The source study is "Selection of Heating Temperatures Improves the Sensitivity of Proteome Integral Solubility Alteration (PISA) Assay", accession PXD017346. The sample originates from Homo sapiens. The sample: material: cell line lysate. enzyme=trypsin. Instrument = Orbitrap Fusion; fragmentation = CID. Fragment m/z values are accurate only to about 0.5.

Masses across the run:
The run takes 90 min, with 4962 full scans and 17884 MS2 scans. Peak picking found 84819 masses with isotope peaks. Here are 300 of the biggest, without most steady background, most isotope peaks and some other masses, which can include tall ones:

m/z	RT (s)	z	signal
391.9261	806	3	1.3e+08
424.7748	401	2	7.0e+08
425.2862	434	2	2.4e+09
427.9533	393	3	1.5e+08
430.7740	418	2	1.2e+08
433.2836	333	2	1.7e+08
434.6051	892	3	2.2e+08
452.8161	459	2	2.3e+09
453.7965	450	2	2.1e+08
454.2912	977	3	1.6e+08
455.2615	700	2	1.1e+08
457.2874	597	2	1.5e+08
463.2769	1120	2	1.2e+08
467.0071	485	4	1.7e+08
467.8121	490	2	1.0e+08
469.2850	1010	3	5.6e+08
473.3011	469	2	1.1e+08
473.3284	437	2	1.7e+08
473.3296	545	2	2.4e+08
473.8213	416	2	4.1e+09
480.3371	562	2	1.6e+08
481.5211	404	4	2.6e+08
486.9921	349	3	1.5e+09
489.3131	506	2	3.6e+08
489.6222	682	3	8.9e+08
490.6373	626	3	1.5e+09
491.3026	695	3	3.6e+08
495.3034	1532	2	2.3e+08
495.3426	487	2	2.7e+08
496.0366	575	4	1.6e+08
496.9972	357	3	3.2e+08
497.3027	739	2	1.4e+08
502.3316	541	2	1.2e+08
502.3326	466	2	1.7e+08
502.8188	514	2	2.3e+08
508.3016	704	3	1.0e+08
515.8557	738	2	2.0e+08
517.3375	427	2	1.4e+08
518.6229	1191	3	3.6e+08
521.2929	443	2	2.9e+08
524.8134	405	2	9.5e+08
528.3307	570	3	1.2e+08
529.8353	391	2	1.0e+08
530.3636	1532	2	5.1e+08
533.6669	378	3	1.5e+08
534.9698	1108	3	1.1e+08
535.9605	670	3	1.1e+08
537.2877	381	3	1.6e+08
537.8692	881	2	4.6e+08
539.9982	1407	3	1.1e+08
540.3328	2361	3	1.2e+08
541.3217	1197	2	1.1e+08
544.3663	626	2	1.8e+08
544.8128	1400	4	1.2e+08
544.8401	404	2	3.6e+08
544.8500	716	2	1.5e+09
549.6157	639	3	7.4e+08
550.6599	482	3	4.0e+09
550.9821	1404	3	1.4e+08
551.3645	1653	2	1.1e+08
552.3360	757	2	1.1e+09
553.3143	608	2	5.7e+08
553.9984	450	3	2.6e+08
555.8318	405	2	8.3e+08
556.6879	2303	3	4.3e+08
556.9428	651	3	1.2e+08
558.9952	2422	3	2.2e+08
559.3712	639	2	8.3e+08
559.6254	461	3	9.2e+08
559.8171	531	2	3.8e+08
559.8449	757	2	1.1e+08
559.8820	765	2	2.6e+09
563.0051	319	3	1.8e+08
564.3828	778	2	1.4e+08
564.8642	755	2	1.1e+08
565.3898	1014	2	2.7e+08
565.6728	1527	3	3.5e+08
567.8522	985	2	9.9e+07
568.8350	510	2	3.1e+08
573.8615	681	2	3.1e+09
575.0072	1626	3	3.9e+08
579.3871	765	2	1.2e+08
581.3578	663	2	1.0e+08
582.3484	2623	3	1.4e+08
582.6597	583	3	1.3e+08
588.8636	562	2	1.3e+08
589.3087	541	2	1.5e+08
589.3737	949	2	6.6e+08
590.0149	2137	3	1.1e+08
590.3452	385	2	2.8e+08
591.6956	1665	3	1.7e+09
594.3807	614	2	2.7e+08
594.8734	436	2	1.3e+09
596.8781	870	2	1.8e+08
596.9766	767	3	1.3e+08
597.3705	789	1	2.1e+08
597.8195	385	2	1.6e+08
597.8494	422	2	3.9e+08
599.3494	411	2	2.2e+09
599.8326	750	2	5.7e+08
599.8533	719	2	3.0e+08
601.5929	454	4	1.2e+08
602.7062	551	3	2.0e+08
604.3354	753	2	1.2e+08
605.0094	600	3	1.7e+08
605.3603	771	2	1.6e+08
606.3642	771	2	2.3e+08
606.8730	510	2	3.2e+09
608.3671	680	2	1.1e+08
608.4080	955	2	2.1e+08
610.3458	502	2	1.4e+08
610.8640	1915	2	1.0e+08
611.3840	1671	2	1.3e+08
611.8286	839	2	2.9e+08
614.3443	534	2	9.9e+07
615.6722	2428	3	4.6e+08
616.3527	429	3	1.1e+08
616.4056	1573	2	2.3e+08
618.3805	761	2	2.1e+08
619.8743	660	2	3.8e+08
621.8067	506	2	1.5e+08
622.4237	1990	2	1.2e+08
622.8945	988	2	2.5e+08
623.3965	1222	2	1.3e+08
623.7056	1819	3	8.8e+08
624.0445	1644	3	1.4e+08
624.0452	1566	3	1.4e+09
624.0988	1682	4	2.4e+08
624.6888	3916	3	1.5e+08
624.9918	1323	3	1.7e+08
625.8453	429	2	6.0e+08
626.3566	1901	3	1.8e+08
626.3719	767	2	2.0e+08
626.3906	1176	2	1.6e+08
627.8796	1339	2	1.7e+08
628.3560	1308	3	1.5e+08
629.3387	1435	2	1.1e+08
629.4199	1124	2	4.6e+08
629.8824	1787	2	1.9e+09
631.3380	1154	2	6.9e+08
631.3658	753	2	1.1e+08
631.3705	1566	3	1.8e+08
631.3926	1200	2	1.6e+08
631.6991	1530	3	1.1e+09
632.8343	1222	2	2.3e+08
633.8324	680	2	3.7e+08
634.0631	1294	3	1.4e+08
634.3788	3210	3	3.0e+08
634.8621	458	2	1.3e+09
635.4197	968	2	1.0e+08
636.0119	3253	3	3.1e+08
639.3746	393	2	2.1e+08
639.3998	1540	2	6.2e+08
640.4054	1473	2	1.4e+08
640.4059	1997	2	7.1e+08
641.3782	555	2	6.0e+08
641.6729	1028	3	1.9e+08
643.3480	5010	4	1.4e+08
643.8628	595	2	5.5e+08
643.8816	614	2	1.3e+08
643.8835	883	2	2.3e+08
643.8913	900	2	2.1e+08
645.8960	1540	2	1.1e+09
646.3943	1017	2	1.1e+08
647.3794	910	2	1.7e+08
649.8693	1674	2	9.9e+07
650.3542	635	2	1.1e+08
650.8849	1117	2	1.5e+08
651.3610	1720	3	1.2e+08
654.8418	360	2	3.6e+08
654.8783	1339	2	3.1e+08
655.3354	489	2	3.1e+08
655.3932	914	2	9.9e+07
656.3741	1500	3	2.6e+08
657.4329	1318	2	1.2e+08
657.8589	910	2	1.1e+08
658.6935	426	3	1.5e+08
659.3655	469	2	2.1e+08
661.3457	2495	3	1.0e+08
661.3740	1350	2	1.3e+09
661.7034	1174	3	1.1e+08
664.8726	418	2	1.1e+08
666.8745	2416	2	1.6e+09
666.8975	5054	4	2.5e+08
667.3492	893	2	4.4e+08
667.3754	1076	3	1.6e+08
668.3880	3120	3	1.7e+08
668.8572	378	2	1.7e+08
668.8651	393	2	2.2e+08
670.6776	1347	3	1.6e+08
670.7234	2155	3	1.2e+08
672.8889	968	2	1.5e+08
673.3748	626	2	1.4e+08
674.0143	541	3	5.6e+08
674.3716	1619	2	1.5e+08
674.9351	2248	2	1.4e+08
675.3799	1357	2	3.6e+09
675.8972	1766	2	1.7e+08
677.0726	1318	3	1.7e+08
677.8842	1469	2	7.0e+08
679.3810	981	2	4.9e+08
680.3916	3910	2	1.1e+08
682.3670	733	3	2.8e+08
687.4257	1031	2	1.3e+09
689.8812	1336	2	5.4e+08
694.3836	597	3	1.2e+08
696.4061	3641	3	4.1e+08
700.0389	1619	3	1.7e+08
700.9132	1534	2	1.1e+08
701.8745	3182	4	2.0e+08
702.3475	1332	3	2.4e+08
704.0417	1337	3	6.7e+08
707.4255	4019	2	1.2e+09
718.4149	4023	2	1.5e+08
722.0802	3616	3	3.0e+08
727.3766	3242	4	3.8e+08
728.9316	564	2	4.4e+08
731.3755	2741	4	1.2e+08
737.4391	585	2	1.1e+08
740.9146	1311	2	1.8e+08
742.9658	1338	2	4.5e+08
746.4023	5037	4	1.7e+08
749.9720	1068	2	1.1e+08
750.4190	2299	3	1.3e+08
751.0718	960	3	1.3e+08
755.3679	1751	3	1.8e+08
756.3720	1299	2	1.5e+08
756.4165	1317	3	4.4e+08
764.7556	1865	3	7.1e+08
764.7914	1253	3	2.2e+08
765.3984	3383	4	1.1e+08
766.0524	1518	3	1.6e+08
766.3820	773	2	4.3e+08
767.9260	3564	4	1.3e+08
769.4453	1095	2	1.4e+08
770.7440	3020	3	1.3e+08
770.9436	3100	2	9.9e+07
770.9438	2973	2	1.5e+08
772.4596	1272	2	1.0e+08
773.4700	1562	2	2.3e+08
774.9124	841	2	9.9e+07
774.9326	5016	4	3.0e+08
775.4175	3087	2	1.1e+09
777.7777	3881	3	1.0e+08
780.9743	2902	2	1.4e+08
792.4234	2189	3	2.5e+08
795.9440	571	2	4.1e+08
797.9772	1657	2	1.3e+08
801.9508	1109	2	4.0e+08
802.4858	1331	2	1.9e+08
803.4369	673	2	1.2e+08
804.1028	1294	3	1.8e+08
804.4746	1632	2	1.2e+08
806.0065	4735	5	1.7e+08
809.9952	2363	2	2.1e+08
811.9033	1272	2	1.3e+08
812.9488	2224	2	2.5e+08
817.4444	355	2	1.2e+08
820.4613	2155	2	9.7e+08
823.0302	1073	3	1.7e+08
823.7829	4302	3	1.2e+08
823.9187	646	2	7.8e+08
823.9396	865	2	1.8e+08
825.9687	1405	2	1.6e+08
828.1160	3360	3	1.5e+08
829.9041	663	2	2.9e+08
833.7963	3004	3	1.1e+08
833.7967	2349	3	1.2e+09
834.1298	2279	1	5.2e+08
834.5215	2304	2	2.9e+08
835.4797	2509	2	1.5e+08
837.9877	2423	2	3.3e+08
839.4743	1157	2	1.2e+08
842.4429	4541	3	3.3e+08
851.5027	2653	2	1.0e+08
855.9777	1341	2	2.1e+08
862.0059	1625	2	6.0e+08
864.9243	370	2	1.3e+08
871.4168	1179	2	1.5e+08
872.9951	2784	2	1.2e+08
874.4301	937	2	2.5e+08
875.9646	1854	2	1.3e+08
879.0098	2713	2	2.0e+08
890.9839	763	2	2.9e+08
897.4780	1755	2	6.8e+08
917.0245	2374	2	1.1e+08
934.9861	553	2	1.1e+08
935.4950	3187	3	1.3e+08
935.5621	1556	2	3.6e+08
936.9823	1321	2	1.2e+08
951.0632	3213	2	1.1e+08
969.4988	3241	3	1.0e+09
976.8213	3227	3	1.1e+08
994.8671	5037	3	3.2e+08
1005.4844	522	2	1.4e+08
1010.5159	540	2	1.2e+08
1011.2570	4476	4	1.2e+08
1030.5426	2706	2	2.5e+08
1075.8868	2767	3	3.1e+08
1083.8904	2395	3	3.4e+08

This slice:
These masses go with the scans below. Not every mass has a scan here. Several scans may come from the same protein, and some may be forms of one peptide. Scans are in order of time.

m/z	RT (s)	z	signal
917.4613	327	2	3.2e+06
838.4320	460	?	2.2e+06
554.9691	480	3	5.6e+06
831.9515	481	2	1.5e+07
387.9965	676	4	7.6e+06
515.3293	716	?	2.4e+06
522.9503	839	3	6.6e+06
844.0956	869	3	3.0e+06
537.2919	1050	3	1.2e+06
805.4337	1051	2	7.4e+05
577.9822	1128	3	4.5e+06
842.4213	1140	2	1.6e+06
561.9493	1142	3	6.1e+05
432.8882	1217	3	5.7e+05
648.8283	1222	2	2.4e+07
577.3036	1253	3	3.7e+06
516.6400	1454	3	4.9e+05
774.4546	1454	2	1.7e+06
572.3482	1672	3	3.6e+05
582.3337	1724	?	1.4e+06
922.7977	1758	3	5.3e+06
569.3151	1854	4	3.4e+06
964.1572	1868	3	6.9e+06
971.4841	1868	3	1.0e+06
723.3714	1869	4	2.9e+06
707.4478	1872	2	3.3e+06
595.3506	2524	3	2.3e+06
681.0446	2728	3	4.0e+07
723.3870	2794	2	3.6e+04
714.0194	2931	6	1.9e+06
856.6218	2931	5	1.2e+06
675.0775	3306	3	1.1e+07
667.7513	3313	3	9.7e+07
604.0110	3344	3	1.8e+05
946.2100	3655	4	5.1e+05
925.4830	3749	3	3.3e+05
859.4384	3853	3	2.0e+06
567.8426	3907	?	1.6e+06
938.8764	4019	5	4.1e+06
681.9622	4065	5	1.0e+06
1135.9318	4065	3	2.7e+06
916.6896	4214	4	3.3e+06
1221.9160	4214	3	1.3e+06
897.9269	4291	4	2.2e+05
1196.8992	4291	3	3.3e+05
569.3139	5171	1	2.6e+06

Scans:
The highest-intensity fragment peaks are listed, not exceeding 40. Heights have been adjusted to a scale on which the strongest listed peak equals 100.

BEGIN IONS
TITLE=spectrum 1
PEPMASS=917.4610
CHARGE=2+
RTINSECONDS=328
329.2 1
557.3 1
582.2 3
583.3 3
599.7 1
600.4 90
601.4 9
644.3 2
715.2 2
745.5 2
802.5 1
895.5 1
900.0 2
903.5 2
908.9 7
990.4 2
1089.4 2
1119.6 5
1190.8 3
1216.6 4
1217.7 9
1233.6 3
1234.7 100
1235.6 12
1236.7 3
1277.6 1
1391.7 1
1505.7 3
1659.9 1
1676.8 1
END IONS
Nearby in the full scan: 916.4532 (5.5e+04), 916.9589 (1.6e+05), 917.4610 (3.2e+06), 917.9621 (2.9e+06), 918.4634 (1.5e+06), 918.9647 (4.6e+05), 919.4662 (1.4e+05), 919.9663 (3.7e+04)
Best match: (+229.16)-VNNSTGTSEDPSLQR
P(correct): 99%
Source protein: BAR/IMD domain-containing adapter protein 2-like 1 (BAIAP2L1, Q9UHR4)
Marked peaks: 329.2: b1, 557.3: b3, 582.2: y5-H2O, 583.3: y5-NH3, 600.4: y5, 601.4: y5 isotope, 715.2: y6, 745.5: b5, 802.5: b6, 903.5: b7, 990.4: b8, 1119.6: b9, 1190.8: y11, 1216.6: b10-H2O, 1217.7: b10-NH3, 1234.7: b10, 1235.6: b10 isotope, 1505.7: y14

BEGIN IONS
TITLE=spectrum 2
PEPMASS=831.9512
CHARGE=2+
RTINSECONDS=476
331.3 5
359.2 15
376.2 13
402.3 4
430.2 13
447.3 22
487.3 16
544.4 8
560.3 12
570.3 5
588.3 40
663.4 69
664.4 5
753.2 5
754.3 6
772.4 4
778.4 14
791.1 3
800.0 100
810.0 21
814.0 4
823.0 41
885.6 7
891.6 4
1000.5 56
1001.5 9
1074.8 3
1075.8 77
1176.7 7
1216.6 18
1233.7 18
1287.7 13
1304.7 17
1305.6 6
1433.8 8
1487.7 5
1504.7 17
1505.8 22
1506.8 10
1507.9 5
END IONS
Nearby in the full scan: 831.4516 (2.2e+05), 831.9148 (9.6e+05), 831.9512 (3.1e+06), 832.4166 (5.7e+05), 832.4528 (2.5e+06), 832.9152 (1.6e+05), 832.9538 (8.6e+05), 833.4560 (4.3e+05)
Best match: (+229.16)-EAGTPSLDSEAK(+229.16)
P(correct): 99%
Source protein: B-cell CLL/lymphoma 9-like protein (BCL9L, Q86UU0)
Marked peaks: 331.3: a1, 359.2: b1, 376.2: y1, 402.3: a2, 430.2: b2, 447.3: y2, 487.3: b3, 560.3: a4, 570.3: b4-H2O, 588.3: b4, 663.4: y4, 664.4: y4 isotope, 754.3: b6-H2O, 772.4: b6, 778.4: y5, 823.0: p-H2O^2+, 885.6: b7, 891.6: y6, 1000.5: b8, 1001.5: b8 isotope, 1075.8: y8, 1176.7: y9, 1216.6: b10, 1233.7: y10, 1287.7: b11, 1304.7: y11, 1305.6: y11 isotope

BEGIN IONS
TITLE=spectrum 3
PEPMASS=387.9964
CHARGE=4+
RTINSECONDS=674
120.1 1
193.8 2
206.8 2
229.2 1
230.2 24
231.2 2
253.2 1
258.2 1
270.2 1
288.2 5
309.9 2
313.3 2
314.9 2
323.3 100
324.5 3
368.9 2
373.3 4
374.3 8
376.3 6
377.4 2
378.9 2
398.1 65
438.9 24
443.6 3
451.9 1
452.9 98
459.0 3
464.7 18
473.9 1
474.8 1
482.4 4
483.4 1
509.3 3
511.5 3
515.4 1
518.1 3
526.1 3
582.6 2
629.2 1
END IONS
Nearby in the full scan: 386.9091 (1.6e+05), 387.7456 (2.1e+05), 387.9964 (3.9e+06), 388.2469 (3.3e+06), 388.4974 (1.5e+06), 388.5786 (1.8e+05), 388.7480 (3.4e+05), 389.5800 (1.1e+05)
Best match: (+229.16)-RIFEEIRK(+229.16)
P(correct): 99%
Source protein: Nardilysin (NRDC, O43847)
Marked peaks: 323.3: y3^2+, 376.3: y1, 377.4: y1 isotope, 452.9: b5^2+, 482.4: b2-NH3, 483.4: b2-NH3 isotope, 509.3: b6^2+, 526.1: y6^2+, 582.6: y7^2+

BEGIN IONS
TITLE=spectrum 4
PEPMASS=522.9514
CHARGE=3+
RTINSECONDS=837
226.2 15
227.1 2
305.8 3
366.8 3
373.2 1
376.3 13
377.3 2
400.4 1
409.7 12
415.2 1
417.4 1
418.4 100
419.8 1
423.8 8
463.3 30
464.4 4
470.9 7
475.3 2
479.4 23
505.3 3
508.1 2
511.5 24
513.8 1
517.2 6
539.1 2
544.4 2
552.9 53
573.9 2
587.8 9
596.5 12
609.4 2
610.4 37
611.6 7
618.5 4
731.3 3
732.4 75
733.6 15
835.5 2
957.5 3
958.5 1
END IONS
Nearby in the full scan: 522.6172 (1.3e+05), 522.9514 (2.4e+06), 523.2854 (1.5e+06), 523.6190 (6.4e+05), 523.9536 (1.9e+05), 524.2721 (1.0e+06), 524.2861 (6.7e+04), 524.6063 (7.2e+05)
Best match: (+229.16)-N(+0.98)C(+57.02)LNPQFSK(+229.16)
P(correct): 99%
Source protein: Copine-3 (CPNE3, O75131)
Marked peaks: 305.8: y3^2+, 366.8: b4^2+, 376.3: y1, 377.3: y1 isotope, 409.7: y5-NH3^2+ or y5-H2O^2+, 418.4: y5^2+, 463.3: y2, 464.4: y2 isotope, 479.4: b6^2+, 505.3: b2, 517.2: p-H2O^3+, 552.9: b7^2+, 596.5: b8^2+, 610.4: y3, 611.6: y3 isotope, 618.5: b3, 732.4: b4, 733.6: b4 isotope, 835.5: y5, 957.5: b6, 958.5: b6 isotope

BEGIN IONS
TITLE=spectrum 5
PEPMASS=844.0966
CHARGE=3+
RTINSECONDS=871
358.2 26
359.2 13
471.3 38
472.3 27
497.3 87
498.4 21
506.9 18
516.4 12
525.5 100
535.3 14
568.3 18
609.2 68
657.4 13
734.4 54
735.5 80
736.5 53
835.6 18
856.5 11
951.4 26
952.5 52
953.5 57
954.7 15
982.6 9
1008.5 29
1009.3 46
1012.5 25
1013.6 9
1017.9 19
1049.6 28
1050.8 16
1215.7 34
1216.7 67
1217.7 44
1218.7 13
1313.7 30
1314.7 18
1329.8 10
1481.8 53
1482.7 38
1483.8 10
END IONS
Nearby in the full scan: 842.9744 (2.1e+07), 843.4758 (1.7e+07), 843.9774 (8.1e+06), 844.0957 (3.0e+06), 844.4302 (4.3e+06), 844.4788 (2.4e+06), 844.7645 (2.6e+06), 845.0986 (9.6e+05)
Best match: (+229.16)-LGGEAGAAGVGDEPAPPEGTAPGPAR
P(correct): 90%
Source protein: Protein FAM171A2 (FAM171A2, A8MVW0)
Marked peaks: 497.3: y5, 498.4: y5 isotope, 506.9: b10^2+, 525.5: y11^2+, 568.3: y6, 609.2: y13^2+, 657.4: b5 or b13^2+, 856.5: b8, 952.5: y10, 1008.5: b21-H2O^2+, 1012.5: b10, 1013.6: b10 isotope, 1017.9: b21^2+, 1049.6: y11, 1050.8: y11 isotope, 1313.7: b13, 1314.7: b13 isotope, 1481.8: b15, 1482.7: b15 isotope

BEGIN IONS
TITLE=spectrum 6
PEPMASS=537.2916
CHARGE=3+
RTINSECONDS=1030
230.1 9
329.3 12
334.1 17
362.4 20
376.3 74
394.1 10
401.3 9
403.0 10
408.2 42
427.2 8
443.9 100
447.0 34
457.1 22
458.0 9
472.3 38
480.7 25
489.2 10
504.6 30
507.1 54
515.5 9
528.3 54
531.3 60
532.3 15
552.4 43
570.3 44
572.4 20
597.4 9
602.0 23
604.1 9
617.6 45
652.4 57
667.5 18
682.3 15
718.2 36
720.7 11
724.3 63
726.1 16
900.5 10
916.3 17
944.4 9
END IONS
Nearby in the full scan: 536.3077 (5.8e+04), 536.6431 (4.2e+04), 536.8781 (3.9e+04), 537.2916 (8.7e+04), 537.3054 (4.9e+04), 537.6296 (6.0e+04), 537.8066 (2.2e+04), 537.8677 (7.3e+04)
Best match: (+229.16)-VFQNPAGC(+57.02)MK(+229.16)
P(correct): 99%
Source protein: ADP-ribosylation factor-binding protein GGA2 (GGA2, Q9UJY4)
Marked peaks: 329.3: b1, 334.1: y3^2+, 376.3: y1, 408.2: b5^2+, 443.9: b6^2+, 447.0: y6^2+, 472.3: b7^2+, 489.2: y2-H2O, 507.1: y2, 531.3: p-H2O^3+, 552.4: b8^2+, 617.6: b9^2+, 667.5: y3, 718.2: b4, 724.3: y4

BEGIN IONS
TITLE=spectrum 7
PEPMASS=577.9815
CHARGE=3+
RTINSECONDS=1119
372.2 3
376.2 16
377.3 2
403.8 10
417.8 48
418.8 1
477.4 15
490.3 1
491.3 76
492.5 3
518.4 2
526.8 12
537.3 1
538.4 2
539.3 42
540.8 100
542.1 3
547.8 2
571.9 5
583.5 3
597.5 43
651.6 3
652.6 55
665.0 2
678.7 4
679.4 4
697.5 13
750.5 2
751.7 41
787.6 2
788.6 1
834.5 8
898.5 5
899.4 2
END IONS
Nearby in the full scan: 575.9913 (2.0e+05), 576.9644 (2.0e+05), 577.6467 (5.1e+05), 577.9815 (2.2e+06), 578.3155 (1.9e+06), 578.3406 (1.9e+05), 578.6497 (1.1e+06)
Best match: (+229.16)-GSYC(+57.02)HFVLYK(+229.16)
P(correct): 99%
Source protein: Pseudouridylate synthase 7 homolog (PUS7, Q96PZ0)
Marked peaks: 376.2: y1 or y4^2+, 417.8: b5^2+, 491.3: b6^2+, 539.3: y2, 540.8: b7^2+, 597.5: b8^2+, 652.6: y3, 697.5: b4, 751.7: y4, 834.5: b5, 898.5: y5, 899.4: y5 isotope

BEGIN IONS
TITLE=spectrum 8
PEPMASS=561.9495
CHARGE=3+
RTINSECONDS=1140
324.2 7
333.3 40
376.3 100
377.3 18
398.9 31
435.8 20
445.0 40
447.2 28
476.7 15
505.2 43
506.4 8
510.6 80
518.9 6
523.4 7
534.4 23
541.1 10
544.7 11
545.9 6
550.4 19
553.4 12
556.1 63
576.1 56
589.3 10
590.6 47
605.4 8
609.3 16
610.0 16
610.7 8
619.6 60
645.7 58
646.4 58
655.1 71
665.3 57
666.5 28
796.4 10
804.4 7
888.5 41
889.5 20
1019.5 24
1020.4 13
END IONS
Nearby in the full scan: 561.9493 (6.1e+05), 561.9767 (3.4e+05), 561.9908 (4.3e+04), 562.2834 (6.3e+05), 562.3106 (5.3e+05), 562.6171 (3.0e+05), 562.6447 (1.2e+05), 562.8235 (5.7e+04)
Best match: (+229.16)-DEVDSLMC(+57.02)EK(+229.16)
P(correct): 99%
Source protein: Serine/threonine-protein kinase N2 (PKN2, Q16513)
Marked peaks: 324.2: y3-H2O^2+, 333.3: y3^2+, 376.3: y1, 377.3: y1 isotope, 398.9: y4^2+, 435.8: b6-H2O^2+, 445.0: b6^2+, 505.2: y2, 506.4: y2 isotope, 510.6: b7^2+, 590.6: b8^2+, 645.7: b9-H2O^2+, 655.1: b9^2+, 665.3: y3, 666.5: y3 isotope, 796.4: y4, 888.5: b6, 889.5: b6 isotope, 1019.5: b7, 1020.4: b7 isotope

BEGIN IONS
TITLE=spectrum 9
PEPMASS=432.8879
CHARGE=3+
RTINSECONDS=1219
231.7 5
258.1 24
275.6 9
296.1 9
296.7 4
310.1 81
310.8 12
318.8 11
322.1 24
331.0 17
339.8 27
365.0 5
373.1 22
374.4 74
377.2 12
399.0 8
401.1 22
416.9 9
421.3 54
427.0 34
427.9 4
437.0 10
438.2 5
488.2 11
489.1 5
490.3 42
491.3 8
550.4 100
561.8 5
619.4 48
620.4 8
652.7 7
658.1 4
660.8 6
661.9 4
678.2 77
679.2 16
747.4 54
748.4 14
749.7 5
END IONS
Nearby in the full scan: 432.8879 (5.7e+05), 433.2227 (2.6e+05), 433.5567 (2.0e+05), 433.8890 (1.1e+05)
Best match: (+229.16)-M(+15.99)LEQLDM(+15.99)R
P(correct): 99%
Source protein: Spliceosome RNA helicase DDX39B (DDX39B, Q13838) (or a close relative)
Marked peaks: 275.6: y4^2+, 322.1: y2, 339.8: y5^2+, 374.4: b4^2+, 377.2: b1, 427.0: p-H2O^3+, 488.2: b6^2+, 490.3: b2, 491.3: b2 isotope, 561.8: b7^2+, 619.4: b3, 620.4: b3 isotope, 678.2: y5, 679.2: y5 isotope, 747.4: b4, 748.4: b4 isotope

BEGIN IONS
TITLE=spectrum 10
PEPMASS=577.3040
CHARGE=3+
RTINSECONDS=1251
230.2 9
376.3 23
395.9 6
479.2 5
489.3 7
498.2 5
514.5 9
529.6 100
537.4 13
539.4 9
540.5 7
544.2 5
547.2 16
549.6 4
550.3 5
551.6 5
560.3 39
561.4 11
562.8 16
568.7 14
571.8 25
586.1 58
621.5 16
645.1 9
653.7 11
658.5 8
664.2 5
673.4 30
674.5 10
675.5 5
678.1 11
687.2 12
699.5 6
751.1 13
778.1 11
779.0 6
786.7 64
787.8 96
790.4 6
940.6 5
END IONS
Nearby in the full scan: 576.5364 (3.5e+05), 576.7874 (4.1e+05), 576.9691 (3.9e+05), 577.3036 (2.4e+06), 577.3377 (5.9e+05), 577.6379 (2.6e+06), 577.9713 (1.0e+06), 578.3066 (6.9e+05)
Best match: (+229.16)-WQETC(+57.02)VDAIK(+229.16), carrying a sodium ion in place of a proton (+21.982 Da) at an undetermined site
P(correct): 90%
Source protein: BAR/IMD domain-containing adapter protein 2-like 1 (BAIAP2L1, Q9UHR4)
Marked peaks: 376.3: y1, 489.3: y2, 529.6: y7^2+, 544.2: b2, 560.3: y3, 561.4: y3 isotope, 586.1: b7^2+, 621.5: b8^2+, 673.4: b3, 674.5: b3 isotope, 678.1: b9^2+

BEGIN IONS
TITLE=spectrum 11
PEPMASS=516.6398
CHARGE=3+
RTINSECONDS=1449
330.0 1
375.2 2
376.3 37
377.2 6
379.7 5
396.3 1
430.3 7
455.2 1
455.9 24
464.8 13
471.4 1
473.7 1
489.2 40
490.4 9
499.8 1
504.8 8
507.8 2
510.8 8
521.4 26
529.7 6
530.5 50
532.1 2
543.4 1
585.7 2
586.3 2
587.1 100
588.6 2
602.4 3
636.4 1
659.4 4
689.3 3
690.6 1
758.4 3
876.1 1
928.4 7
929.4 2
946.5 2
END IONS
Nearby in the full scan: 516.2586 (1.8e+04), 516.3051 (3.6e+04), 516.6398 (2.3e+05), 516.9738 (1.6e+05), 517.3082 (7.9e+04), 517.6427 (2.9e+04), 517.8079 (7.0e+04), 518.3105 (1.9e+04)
Best match: (+229.16)-GDAGEVTSLLK(+229.16)
P(correct): 99%
Source protein: NGFI-A-binding protein 2 (NAB2, Q15742)
Marked peaks: 376.3: y1, 377.2: y1 isotope, 379.7: b6^2+, 430.3: b7^2+, 464.8: b8-H2O^2+, 489.2: y2, 490.4: y2 isotope, 510.8: p-H2O^3+, 521.4: b9-H2O^2+, 530.5: b9^2+, 587.1: b10^2+, 602.4: y3, 659.4: b5, 689.3: y4, 758.4: b6, 928.4: b8-H2O, 929.4: b8-H2O isotope

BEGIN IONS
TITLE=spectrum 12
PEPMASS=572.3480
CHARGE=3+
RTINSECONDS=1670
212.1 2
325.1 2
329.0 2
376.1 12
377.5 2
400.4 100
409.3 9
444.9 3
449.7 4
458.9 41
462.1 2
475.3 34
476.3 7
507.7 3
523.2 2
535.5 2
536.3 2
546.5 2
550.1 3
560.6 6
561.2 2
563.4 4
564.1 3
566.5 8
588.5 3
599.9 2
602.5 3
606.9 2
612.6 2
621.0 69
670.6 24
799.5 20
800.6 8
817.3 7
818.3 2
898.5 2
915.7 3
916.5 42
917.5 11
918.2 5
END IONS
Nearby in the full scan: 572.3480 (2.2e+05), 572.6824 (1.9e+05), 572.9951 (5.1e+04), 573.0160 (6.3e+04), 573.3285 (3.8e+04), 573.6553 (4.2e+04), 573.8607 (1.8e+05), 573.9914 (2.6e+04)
Best match: (+229.16)-MLQSQVPNIVK(+229.16)
P(correct): 99%
Source protein: Cullin-associated NEDD8-dissociated protein 1 (CAND1, Q86VP6)
Marked peaks: 376.1: y1, 400.4: y5^2+, 409.3: b5^2+, 458.9: b6^2+, 475.3: y2, 476.3: y2 isotope, 566.5: p-H2O^3+, 588.5: y3, 602.5: b3, 621.0: b9^2+, 670.6: b10^2+, 799.5: y5, 800.6: y5 isotope, 817.3: b5, 818.3: b5 isotope, 916.5: b6, 917.5: b6 isotope

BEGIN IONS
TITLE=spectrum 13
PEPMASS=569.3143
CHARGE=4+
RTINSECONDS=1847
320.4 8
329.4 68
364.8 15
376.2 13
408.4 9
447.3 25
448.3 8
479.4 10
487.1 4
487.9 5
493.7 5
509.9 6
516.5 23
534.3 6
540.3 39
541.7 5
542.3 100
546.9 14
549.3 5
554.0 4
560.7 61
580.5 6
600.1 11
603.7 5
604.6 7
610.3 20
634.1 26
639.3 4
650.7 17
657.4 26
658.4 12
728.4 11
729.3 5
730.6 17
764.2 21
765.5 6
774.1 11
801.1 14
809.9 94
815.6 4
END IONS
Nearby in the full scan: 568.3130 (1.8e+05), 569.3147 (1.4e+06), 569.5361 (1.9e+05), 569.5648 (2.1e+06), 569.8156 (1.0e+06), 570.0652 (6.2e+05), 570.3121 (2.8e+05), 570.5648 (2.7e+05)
Best match: (+229.16)-IIS(-18.01)NASC(+57.02)TTNC(+57.02)LAPLAK(+229.16)
P(correct): 50%
Close rivals: (+229.16)-IISNASC(+57.02)TT(-18.01)NC(+57.02)LAPLAK(+229.16), 20%; (+229.16)-IISNASC(+57.02)T(-18.01)TNC(+57.02)LAPLAK(+229.16), 10%; another sequence or form, 20%
The doubt is over which residue is modified.
Source protein: Glyceraldehyde-3-phosphate dehydrogenase (GAPDH, P04406), if the peptide is right
Marked peaks under the best match: 329.4: y4^2+, 364.8: y5^2+, 376.2: y1, 447.3: y2, 448.3: y2 isotope, 479.4: b7^2+, 542.3: y3-H2O, 657.4: y4, 658.4: y4 isotope, 728.4: y5, 729.3: y5 isotope, 774.1: b12^2+ or y12-H2O^2+, 809.9: b13^2+

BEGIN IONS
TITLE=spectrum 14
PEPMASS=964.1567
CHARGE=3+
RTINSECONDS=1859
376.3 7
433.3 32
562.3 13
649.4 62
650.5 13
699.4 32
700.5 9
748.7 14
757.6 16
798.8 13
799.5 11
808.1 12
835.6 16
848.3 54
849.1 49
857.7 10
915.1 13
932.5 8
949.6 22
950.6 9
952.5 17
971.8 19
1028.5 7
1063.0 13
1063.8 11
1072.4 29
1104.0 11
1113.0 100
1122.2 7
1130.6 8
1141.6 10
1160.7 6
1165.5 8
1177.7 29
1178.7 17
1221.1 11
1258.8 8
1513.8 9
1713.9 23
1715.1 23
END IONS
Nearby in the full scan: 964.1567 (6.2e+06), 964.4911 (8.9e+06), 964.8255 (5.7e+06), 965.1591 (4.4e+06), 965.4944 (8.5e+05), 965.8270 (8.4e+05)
Best match: (+229.16)-LENLPDTEDQETVDINSVSEGK(+229.16)
P(correct): 99%
Source protein: STE20-like serine/threonine-protein kinase (SLK, Q9H2G2)
Marked peaks: 376.3: y1, 433.3: y2, 562.3: y3, 649.4: y4, 650.5: y4 isotope, 699.4: b4, 700.5: b4 isotope, 748.7: b11-H2O^2+ or y5, 757.6: b11^2+, 798.8: b12-H2O^2+, 808.1: b12^2+, 835.6: y6, 848.3: b13-H2O^2+, 857.7: b13^2+, 915.1: b14^2+, 932.5: y7-NH3, 949.6: y7, 950.6: y7 isotope, 971.8: b15^2+, 1028.5: b16^2+, 1063.0: b17-H2O^2+ or y8, 1072.4: b17^2+, 1113.0: b18-H2O^2+, 1141.6: b8, 1160.7: y9-NH3, 1165.5: b19^2+, 1177.7: y9, 1178.7: y9 isotope, 1513.8: b11, 1713.9: b13, 1715.1: b13 isotope

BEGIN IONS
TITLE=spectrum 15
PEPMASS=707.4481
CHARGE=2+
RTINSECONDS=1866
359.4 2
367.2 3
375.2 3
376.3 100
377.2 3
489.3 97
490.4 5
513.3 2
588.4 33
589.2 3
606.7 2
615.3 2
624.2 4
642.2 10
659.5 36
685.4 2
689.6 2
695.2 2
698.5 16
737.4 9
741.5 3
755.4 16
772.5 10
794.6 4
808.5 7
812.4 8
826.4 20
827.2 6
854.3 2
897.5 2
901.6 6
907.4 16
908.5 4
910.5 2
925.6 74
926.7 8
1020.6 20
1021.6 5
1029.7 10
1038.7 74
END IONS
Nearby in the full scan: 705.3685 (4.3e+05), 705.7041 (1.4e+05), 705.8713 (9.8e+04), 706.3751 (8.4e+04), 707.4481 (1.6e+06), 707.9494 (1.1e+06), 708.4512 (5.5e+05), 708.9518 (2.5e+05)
Best match: AITVQEIAVLK(+229.16)
P(correct): 99%
Source protein: Pseudouridylate synthase 7 homolog (PUS7, Q96PZ0)
Marked peaks: 367.2: b4-H2O, 376.3: y1, 377.2: y1 isotope, 489.3: y2, 490.4: y2 isotope, 513.3: b5, 588.4: y3, 615.3: y9^2+, 624.2: b6-H2O, 642.2: b6, 659.5: y4, 698.5: p-H2O^2+, 737.4: b7-H2O, 755.4: b7, 772.5: y5, 808.5: b8-H2O, 826.4: b8, 827.2: b8 isotope, 901.6: y6, 907.4: b9-H2O, 925.6: b9, 926.7: b9 isotope, 1020.6: b10-H2O, 1029.7: y7, 1038.7: b10

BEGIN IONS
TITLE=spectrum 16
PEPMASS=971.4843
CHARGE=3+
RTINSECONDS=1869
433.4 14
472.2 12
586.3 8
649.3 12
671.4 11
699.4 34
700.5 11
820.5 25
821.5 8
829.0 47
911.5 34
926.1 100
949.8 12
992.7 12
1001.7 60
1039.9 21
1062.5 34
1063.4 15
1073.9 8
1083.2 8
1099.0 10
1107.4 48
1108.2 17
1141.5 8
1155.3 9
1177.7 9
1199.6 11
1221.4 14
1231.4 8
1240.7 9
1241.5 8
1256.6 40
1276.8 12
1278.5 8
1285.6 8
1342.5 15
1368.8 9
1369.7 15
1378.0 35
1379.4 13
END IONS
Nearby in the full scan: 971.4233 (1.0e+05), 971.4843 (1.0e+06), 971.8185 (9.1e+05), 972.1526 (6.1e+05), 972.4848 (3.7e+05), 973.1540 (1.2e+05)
Against scan 14, this peptide measures about 21.98 Da heavier. The peaks in common include that scan's b4, b8, y2 and y4. Moved by the same mass, divided by the ion's charge: that scan's b14^2+ to 926.1, b16^2+ to 1039.9, b17^2+ to 1083.2, y9 to 1199.6.
Best match: (+229.16)-LENLPDTEDQETVDINSVSEGK(+229.16) + a sodium ion in place of a proton (+21.982 Da) (site open)
P(correct): 90%
Source protein: STE20-like serine/threonine-protein kinase (SLK, Q9H2G2)
Marked peaks: 433.4: y2, 472.2: b2, 586.3: b3, 649.3: y4, 671.4: a4, 699.4: b4, 829.0: y13^2+, 911.5: b6, 926.1: b14^2+, 992.7: y16-H2O^2+, 1001.7: y16^2+, 1039.9: b16^2+, 1062.5: y8, 1063.4: y8 isotope, 1083.2: b17^2+, 1107.4: y18^2+, 1141.5: b8, 1199.6: y9, 1221.4: y20^2+, 1240.7: b20^2+, 1256.6: b9, 1276.8: y21-H2O^2+, 1285.6: y21^2+

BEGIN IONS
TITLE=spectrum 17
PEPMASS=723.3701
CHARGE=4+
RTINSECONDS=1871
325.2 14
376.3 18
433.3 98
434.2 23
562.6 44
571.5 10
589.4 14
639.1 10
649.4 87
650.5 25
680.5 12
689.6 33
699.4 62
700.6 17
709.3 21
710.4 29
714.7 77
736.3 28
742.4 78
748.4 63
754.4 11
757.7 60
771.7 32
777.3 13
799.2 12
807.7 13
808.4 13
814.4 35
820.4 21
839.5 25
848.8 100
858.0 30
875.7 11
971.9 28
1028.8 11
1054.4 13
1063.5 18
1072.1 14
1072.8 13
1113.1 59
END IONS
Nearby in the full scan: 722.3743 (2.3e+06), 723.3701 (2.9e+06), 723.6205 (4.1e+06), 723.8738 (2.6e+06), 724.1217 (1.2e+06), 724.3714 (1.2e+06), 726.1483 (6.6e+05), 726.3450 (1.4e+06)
Same neutral mass as scan 14, at another charge and at about the same time. The peaks in common include scan 14's b11^2+, b12^2+, b15^2+, b16^2+, b17^2+, y1, y2 and y4.
Best match: (+229.16)-LENLPDTEDQETVDINSVSEGK(+229.16)
P(correct): 90%
Source protein: STE20-like serine/threonine-protein kinase (SLK, Q9H2G2)
Marked peaks: 325.2: y4^2+, 376.3: y1, 433.3: y2, 434.2: y2 isotope, 571.5: b8^2+, 589.4: y9^2+, 639.1: y10^2+, 649.4: y4, 650.5: y4 isotope, 680.5: y11-H2O^2+, 689.6: y11^2+, 699.4: b4, 748.4: y5, 757.7: b11^2+, 808.4: b12^2+, 875.7: y14^2+, 971.9: b15^2+, 1028.8: b16^2+, 1072.1: b17^2+

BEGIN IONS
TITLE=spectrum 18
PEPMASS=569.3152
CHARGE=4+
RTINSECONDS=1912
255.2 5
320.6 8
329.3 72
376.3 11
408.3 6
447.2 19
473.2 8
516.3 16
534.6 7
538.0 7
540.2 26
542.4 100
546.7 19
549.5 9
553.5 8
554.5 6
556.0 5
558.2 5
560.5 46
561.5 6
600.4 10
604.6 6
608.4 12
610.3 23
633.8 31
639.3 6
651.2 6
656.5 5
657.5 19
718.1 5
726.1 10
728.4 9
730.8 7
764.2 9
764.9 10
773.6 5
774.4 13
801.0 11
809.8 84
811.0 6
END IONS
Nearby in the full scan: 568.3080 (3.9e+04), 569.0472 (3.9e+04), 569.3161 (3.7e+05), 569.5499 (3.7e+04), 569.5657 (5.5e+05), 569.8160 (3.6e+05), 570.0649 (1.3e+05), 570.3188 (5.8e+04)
Best match: (+229.16)-IIS(-18.01)NASC(+57.02)TTNC(+57.02)LAPLAK(+229.16)
P(correct): 45%
Close rivals: (+229.16)-IISNASC(+57.02)T(-18.01)TNC(+57.02)LAPLAK(+229.16), 20%; (+229.16)-IISNASC(+57.02)TT(-18.01)NC(+57.02)LAPLAK(+229.16), 15%; another sequence or form, 20%
The doubt is over which residue is modified.
Source protein: Glyceraldehyde-3-phosphate dehydrogenase (GAPDH, P04406), if the peptide is right
Marked peaks under the best match: 329.3: y4^2+, 376.3: y1, 447.2: y2, 542.4: y3-H2O, 560.5: y3, 561.5: y3 isotope, 639.3: b4, 657.5: y4, 728.4: y5, 764.9: b12-H2O^2+, 809.8: b13^2+

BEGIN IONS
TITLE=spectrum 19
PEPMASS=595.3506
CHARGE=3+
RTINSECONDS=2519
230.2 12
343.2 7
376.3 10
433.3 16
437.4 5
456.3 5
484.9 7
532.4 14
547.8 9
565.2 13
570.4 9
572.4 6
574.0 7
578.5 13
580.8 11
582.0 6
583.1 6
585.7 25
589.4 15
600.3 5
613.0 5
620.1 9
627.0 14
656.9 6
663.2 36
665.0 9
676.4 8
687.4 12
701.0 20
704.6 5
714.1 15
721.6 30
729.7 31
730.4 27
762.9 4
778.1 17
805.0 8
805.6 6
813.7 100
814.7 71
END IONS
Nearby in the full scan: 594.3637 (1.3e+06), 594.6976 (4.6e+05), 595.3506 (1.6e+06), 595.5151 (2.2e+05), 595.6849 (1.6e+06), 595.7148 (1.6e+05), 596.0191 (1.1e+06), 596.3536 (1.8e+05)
Best match: no peptide assigned

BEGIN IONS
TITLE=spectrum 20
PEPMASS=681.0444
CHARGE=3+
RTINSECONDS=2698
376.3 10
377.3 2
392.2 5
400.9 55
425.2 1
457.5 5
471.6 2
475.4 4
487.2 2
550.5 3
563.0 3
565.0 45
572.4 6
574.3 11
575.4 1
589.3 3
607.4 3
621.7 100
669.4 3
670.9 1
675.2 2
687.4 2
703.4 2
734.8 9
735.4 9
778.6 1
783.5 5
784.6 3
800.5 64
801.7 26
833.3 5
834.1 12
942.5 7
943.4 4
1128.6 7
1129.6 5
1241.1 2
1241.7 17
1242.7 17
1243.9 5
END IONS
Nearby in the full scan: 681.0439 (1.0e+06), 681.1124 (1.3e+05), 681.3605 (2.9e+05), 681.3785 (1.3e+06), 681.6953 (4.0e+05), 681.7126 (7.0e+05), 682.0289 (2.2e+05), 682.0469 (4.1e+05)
Best match: no confident match

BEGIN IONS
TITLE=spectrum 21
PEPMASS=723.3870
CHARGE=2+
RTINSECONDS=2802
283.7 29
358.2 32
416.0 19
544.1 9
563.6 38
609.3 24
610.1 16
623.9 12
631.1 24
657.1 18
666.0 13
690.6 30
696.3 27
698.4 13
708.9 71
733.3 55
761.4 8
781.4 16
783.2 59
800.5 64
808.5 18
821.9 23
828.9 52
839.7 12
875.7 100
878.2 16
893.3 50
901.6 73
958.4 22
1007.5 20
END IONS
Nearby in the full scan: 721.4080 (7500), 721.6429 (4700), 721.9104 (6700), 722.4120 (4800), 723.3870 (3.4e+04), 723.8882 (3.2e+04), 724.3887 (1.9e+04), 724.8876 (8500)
Best match: no peptide assigned

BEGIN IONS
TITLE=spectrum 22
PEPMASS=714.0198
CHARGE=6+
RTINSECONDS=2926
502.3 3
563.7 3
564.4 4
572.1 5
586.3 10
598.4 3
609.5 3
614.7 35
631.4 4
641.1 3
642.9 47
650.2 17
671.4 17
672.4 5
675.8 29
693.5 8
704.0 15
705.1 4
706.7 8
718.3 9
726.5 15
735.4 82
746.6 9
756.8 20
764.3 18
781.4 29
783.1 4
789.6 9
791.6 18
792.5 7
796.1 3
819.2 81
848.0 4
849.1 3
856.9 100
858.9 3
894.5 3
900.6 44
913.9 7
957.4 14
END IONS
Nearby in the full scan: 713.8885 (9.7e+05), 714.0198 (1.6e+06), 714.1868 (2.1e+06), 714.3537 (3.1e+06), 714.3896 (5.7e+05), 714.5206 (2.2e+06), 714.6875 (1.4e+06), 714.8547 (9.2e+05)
Best match: (+229.16)-AQPNHDPNTHHC(+57.02)LC(+57.02)GADADLIMLGLATHEPNFTIIR
P(correct): 90%
Source protein: 5'-3' exoribonuclease 2 (XRN2, Q9H0D6)
Marked peaks: 502.3: y4, 614.7: y10^2+, 631.4: y5-H2O, 650.2: y11^2+, 671.4: b10^2+, 791.6: y14^2+

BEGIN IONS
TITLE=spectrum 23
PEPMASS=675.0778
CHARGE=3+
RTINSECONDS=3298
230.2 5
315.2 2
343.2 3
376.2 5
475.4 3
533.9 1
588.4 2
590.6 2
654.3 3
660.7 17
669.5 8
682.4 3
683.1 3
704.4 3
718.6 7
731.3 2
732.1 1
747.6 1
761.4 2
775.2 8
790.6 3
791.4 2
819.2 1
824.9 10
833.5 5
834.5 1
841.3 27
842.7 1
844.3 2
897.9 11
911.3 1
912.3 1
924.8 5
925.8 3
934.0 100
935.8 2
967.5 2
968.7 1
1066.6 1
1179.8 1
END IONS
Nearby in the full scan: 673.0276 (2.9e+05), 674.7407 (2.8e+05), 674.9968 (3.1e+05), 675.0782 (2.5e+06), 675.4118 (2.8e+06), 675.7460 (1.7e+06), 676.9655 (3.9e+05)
Best match: not identified

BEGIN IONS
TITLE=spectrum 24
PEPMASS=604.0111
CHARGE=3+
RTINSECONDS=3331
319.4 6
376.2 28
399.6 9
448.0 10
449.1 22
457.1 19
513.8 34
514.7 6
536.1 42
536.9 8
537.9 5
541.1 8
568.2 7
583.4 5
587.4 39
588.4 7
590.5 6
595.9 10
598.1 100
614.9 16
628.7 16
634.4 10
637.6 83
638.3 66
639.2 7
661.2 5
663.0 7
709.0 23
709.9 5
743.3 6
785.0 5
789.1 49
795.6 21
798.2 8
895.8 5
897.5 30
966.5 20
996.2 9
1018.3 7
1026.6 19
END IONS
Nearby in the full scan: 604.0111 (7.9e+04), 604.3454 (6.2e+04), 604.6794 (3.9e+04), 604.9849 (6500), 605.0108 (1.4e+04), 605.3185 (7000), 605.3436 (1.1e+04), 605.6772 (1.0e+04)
Best match: (+229.16)-LDQVLVEFTC(+57.02)K(+229.16)
P(correct): 99%
Source protein: Exostosin-like 3 (EXTL3, O43909)
Marked peaks: 319.4: y3^2+, 376.2: y1, 399.6: b5^2+, 449.1: b6^2+ or y5-NH3^2+, 457.1: y5^2+, 513.8: b7^2+, 536.1: y2, 568.2: b3-H2O, 587.4: b8^2+, 598.1: p-H2O^3+, 638.3: b9^2+, 709.0: b10-H2O^2+, 897.5: b6, 1026.6: b7

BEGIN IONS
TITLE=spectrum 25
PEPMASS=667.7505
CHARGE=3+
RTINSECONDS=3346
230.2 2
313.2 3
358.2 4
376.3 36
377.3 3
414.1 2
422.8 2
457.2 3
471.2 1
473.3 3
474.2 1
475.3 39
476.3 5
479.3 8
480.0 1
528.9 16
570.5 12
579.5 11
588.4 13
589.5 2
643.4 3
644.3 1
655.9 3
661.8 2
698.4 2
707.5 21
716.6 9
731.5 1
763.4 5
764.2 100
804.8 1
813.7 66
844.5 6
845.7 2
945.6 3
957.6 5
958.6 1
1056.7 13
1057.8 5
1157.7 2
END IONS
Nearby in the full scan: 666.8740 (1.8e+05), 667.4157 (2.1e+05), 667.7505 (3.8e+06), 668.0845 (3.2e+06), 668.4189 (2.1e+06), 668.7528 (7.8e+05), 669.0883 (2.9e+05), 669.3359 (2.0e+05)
Best match: (+229.16)-ITSEALLVTQQLVK(+229.16)
P(correct): 99%
Source protein: Cullin-associated NEDD8-dissociated protein 1 (CAND1, Q86VP6)
Marked peaks: 358.2: y1-H2O, 376.3: y1, 377.3: y1 isotope, 473.3: y6^2+, 475.3: y2, 476.3: y2 isotope, 479.3: b7^2+, 528.9: b8^2+, 579.5: y8^2+ or b9^2+, 588.4: y3, 589.5: y3 isotope, 643.4: b10^2+, 707.5: b11^2+, 716.6: y4, 764.2: b12^2+, 813.7: b13^2+, 945.6: y6, 957.6: b7, 958.6: b7 isotope, 1056.7: b8, 1057.8: b8 isotope

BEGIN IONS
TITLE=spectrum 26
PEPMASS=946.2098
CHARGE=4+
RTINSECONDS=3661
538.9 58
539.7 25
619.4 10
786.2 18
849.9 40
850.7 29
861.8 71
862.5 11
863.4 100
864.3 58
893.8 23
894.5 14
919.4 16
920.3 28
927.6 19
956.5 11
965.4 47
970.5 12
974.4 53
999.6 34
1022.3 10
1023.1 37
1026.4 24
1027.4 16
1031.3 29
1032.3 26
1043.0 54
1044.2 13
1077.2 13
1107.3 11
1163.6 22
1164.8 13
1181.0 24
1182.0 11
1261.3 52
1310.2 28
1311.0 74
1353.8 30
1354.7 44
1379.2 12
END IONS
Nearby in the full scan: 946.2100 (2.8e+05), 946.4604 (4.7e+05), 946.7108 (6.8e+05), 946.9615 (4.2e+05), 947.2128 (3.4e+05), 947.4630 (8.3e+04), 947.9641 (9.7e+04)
Best match: (+229.16)-RISEVFDC(+57.02)WFESGSMPYAQVHYPFENK(+229.16)
P(correct): 99%
Source protein: Isoleucine--tRNA ligase, cytoplasmic (IARS1, P41252)
Marked peaks: 538.9: b7^2+, 619.4: y3, 849.9: b11^2+, 863.4: y5, 864.3: y5 isotope, 893.8: b12^2+, 919.4: b21^3+, 956.5: b14-H2O^2+, 965.4: b14^2+, 970.5: y14^2+, 1023.1: y23^3+, 1026.4: y6, 1027.4: y6 isotope, 1031.3: b15^2+, 1043.0: y16^2+, 1107.3: y17^2+, 1163.6: y7, 1181.0: y18^2+, 1310.2: b20^2+, 1353.8: y20^2+

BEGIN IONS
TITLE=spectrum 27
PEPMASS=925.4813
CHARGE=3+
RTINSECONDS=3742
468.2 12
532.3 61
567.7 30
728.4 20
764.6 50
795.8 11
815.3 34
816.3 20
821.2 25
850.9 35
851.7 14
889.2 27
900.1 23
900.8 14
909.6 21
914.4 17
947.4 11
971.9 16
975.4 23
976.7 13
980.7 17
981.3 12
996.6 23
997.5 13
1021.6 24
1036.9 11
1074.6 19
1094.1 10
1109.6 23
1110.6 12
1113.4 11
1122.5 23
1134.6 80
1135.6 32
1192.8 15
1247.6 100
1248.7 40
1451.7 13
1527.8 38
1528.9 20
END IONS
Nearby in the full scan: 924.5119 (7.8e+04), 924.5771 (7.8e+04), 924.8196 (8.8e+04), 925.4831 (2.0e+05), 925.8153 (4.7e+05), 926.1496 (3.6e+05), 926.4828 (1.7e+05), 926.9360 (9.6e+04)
Best match: (+229.16)-FSLDEEAILPDQIVC(+57.02)SPVPM(+15.99)LR
P(correct): 90%
Source protein: 5'-3' exoribonuclease 2 (XRN2, Q9H0D6)
Marked peaks: 532.3: y4, 567.7: b8^2+, 728.4: y6, 764.6: y13^2+, 815.3: y7, 816.3: y7 isotope, 821.2: y14^2+, 850.9: b13^2+, 900.8: b14^2+, 971.9: b15-H2O^2+ or b15-NH3^2+, 975.4: y8, 980.7: b15^2+, 1074.6: y9, 1122.5: b18^2+, 1134.6: b8, 1135.6: b8 isotope, 1247.6: b9, 1248.7: b9 isotope, 1527.8: y13, 1528.9: y13 isotope

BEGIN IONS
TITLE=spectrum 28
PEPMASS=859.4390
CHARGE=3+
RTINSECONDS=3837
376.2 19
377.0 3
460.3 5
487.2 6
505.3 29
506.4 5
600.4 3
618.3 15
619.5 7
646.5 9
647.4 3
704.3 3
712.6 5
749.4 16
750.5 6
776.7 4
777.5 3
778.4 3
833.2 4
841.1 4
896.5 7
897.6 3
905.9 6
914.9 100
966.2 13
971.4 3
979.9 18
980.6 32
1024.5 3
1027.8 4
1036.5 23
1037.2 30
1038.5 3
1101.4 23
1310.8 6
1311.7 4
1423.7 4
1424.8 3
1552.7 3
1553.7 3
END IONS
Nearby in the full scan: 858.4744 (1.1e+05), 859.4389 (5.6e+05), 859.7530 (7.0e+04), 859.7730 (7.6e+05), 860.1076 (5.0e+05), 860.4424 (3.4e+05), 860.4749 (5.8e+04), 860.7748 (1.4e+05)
Best match: (+229.16)-TEPFEENSFLEQFMIEK(+229.16)
P(correct): 99%
Source protein: Non-homologous end-joining factor 1 (NHEJ1, Q9H9Q4)
Marked peaks: 376.2: y1, 460.3: b2, 487.2: y2-H2O, 505.3: y2, 506.4: y2 isotope, 600.4: y3-H2O, 618.3: y3, 619.5: y3 isotope, 704.3: b4, 712.6: b10^2+, 749.4: y4, 750.5: y4 isotope, 841.1: b12^2+, 896.5: y5, 897.6: y5 isotope, 914.9: b13^2+, 979.9: b14^2+, 1024.5: y6, 1036.5: b15^2+, 1101.4: b16^2+, 1423.7: b10, 1424.8: b10 isotope, 1552.7: b11, 1553.7: b11 isotope

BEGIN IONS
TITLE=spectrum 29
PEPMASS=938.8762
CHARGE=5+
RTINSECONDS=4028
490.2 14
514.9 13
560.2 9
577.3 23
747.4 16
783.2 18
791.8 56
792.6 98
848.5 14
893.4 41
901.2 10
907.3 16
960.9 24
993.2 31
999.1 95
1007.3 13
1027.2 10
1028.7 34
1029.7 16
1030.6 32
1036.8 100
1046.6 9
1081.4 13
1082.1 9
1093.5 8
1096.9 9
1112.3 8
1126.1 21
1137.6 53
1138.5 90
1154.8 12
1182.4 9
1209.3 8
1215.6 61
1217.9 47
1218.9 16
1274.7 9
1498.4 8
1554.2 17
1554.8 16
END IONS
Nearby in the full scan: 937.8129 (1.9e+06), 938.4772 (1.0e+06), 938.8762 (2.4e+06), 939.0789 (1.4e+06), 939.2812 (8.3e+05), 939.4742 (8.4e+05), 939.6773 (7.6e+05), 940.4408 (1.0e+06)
Best match: (+229.16)-NFVENFC(+57.02)AITGQSLNHVLC(+57.02)NQDSDLPEGATVPALGLSNK(+229.16) as its M+2 isotope
P(correct): 65%
Close rivals: (+229.16)-NFVENFC(+57.02)AITGQSLNHVLC(+57.02)N(+0.98)QDSDLPEGATVPALGLSNK(+229.16) as its M+1 isotope, 5%; (+229.16)-N(+0.98)FVENFC(+57.02)AITGQSLNHVLC(+57.02)NQDSDLPEGATVPALGLSNK(+229.16) as its M+1 isotope, 5%; another sequence or form, 25%
Either deamidation, or the instrument picked a heavier isotope.
Source protein: Elongator complex protein 2 (ELP2, Q6IA86), if the peptide is right
Marked peaks under the best match: 490.2: y2, 514.9: y8^2+, 577.3: y3, 747.4: y5, 791.8: y14^2+, 848.5: y15^2+, 1007.3: y18^2+, 1027.2: y27^3+, 1028.7: y8, 1029.7: y8 isotope, 1081.4: b17^2+, 1137.6: b18^2+, 1217.9: b19^2+, 1274.7: b20^2+, 1554.2: b25^2+

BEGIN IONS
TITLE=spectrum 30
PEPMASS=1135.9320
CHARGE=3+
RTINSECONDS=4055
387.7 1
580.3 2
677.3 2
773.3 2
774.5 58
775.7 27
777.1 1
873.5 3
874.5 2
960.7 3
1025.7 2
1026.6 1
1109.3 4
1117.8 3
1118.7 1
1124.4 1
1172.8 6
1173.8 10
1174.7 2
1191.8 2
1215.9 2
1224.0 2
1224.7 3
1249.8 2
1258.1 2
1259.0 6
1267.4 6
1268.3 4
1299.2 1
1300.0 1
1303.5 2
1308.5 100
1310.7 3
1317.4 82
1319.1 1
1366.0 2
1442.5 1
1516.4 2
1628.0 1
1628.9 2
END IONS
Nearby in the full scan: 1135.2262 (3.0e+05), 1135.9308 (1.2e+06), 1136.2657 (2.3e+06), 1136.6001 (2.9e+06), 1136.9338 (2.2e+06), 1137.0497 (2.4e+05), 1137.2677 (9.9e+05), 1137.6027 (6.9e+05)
Best match: (+229.16)-HGDLLFLFPSSLAGPSSEMETSVPPGFK(+229.16)
P(correct): 90%
Source protein: Nuclear protein localization protein 4 homolog (NPLOC4, Q8TAT6)
Marked peaks: 580.3: y3, 774.5: y5, 775.7: y5 isotope, 873.5: y6, 960.7: y7, 1025.7: b7, 1026.6: b7 isotope, 1117.8: y20^2+, 1267.4: b22^2+

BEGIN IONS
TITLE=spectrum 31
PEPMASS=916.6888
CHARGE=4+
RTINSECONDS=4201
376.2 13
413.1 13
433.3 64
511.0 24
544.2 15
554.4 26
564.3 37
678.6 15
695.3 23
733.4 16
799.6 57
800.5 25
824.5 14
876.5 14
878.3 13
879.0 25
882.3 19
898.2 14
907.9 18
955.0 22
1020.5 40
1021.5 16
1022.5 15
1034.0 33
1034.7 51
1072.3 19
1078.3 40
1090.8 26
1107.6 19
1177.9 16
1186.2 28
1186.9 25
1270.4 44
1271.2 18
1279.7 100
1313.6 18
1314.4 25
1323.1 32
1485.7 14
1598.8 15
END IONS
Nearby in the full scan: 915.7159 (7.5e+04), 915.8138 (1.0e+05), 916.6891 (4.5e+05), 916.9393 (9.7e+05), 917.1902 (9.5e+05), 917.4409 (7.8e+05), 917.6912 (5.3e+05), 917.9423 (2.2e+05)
Best match: (+229.16)-VFAWGMGTNYQLGTGQDEDAWSPVEMMGK(+229.16)
P(correct): 90%
Source protein: Regulator of chromosome condensation (RCC1, P18754)
Marked peaks: 376.2: y1, 433.3: y2, 511.0: y7^2+, 554.4: y8^2+, 564.3: y3, 695.3: y4, 733.4: b4, 799.6: b12^2+, 824.5: y5, 878.3: b14^2+, 898.2: b15-H2O^2+, 955.0: y15^2+, 1020.5: y7, 1021.5: y7 isotope, 1034.0: y17^2+, 1090.8: y18^2+, 1107.6: y8, 1186.2: b20^2+, 1270.4: b21-H2O^2+, 1313.6: b22-H2O^2+, 1323.1: b22^2+

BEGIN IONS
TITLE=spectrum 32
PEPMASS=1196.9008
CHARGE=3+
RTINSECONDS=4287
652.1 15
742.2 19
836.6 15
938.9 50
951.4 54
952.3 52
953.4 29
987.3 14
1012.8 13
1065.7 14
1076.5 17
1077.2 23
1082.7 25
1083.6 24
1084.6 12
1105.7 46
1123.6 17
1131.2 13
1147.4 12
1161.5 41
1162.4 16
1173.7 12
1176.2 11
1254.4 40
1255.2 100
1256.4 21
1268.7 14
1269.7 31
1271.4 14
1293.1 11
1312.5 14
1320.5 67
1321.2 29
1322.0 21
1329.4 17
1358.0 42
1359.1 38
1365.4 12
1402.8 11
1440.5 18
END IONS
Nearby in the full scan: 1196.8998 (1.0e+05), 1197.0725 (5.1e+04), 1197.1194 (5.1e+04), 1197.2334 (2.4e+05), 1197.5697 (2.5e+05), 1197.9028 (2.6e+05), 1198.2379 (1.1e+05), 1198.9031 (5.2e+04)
Best match: (+229.16)-WYYPFHYAPFASDFEGIADMPSDFEK(+229.16)
P(correct): 90%
Source protein: 5'-3' exoribonuclease 2 (XRN2, Q9H0D6)
Marked peaks: 836.6: y5-H2O, 951.4: y6, 1076.5: b15^2+, 1082.7: y7, 1105.7: b6-H2O, 1123.6: b6, 1161.5: b17^2+, 1254.4: b19^2+, 1268.7: y9, 1358.0: b8, 1359.1: b8 isotope, 1402.8: b22-H2O^2+

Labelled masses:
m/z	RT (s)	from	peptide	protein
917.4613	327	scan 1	(+229.16)-VNNSTGTSEDPSLQR	BAIAP2L1
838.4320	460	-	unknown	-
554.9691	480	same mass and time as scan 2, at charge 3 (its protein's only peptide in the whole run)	(+229.16)-EAGTPSLDSEAK(+229.16)	BCL9L (rests on one peptide)
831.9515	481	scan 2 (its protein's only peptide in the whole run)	(+229.16)-EAGTPSLDSEAK(+229.16)	BCL9L (rests on one peptide)
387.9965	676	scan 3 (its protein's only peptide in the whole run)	(+229.16)-RIFEEIRK(+229.16)	NRDC (rests on one peptide)
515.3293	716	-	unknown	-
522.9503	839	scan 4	(+229.16)-N(+0.98)C(+57.02)LNPQFSK(+229.16)	CPNE3
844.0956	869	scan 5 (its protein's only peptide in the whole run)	(+229.16)-LGGEAGAAGVGDEPAPPEGTAPGPAR	FAM171A2 (rests on one peptide)
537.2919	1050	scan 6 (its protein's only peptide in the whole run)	(+229.16)-VFQNPAGC(+57.02)MK(+229.16)	GGA2 (rests on one peptide)
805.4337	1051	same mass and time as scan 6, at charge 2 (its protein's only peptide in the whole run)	(+229.16)-VFQNPAGC(+57.02)MK(+229.16)	GGA2 (rests on one peptide)
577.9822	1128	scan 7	(+229.16)-GSYC(+57.02)HFVLYK(+229.16)	PUS7
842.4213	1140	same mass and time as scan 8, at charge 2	(+229.16)-DEVDSLMC(+57.02)EK(+229.16)	PKN2
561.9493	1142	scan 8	(+229.16)-DEVDSLMC(+57.02)EK(+229.16)	PKN2
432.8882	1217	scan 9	(+229.16)-M(+15.99)LEQLDM(+15.99)R	DDX39B (or a close relative)
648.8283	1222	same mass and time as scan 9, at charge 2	(+229.16)-M(+15.99)LEQLDM(+15.99)R	DDX39B (or a close relative)
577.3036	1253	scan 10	(+229.16)-WQETC(+57.02)VDAIK(+229.16) with a sodium ion in place of a proton (+21.982 Da) (unlocalised)	BAIAP2L1
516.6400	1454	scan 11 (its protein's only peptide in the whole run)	(+229.16)-GDAGEVTSLLK(+229.16)	NAB2 (rests on one peptide)
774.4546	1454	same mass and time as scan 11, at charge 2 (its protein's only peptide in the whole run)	(+229.16)-GDAGEVTSLLK(+229.16)	NAB2 (rests on one peptide)
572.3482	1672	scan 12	(+229.16)-MLQSQVPNIVK(+229.16)	CAND1
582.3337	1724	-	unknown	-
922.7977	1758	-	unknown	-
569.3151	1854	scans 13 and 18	(+229.16)-IIS(-18.01)NASC(+57.02)TTNC(+57.02)LAPLAK(+229.16) (uncertain)	GAPDH, if the peptide is right
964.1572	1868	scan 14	(+229.16)-LENLPDTEDQETVDINSVSEGK(+229.16)	SLK
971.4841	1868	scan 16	(+229.16)-LENLPDTEDQETVDINSVSEGK(+229.16) + a sodium ion in place of a proton (+21.982 Da) (site open)	SLK
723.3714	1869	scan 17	(+229.16)-LENLPDTEDQETVDINSVSEGK(+229.16)	SLK
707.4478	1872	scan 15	AITVQEIAVLK(+229.16)	PUS7
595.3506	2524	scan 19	unknown	-
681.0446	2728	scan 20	unknown	-
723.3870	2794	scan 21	unknown	-
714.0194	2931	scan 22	(+229.16)-AQPNHDPNTHHC(+57.02)LC(+57.02)GADADLIMLGLATHEPNFTIIR	XRN2
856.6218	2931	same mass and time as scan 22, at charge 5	(+229.16)-AQPNHDPNTHHC(+57.02)LC(+57.02)GADADLIMLGLATHEPNFTIIR	XRN2
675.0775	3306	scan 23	unknown	-
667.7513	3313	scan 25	(+229.16)-ITSEALLVTQQLVK(+229.16)	CAND1
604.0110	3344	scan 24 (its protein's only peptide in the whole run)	(+229.16)-LDQVLVEFTC(+57.02)K(+229.16)	EXTL3 (rests on one peptide)
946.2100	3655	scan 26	(+229.16)-RISEVFDC(+57.02)WFESGSMPYAQVHYPFENK(+229.16)	IARS1
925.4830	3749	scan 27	(+229.16)-FSLDEEAILPDQIVC(+57.02)SPVPM(+15.99)LR	XRN2
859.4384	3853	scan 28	(+229.16)-TEPFEENSFLEQFMIEK(+229.16)	NHEJ1
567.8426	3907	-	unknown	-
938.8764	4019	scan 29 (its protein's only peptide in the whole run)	(+229.16)-NFVENFC(+57.02)AITGQSLNHVLC(+57.02)NQDSDLPEGATVPALGLSNK(+229.16) as its M+2 isotope (uncertain)	ELP2, if the peptide is right (rests on one peptide)
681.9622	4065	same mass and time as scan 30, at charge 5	(+229.16)-HGDLLFLFPSSLAGPSSEMETSVPPGFK(+229.16)	NPLOC4
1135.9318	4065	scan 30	(+229.16)-HGDLLFLFPSSLAGPSSEMETSVPPGFK(+229.16)	NPLOC4
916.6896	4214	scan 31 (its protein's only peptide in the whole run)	(+229.16)-VFAWGMGTNYQLGTGQDEDAWSPVEMMGK(+229.16)	RCC1 (rests on one peptide)
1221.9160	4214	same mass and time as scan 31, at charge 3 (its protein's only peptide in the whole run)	(+229.16)-VFAWGMGTNYQLGTGQDEDAWSPVEMMGK(+229.16)	RCC1 (rests on one peptide)
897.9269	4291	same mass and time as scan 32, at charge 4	(+229.16)-WYYPFHYAPFASDFEGIADMPSDFEK(+229.16)	XRN2
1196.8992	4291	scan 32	(+229.16)-WYYPFHYAPFASDFEGIADMPSDFEK(+229.16)	XRN2
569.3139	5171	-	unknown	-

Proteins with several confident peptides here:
- Scans 1 and 10: 2 peptides of BAR/IMD domain-containing adapter protein 2-like 1 (BAIAP2L1, Q9UHR4). These scans cover residues 225-234 and 314-328 of its 511 residues.
- Scans 7 and 15: 2 peptides of Pseudouridylate synthase 7 homolog (PUS7, Q96PZ0). These scans cover residues 255-264 and 297-307 of its 661 residues.
- Scans 12 and 25: 2 peptides of Cullin-associated NEDD8-dissociated protein 1 (CAND1, Q86VP6). These scans cover residues 427-437 and 535-548 of its 1230 residues.
- Scans 22, 27 and 32: 3 peptides of 5'-3' exoribonuclease 2 (XRN2, Q9H0D6). These scans cover residues 217-252, 562-587 and 722-743 of its 950 residues.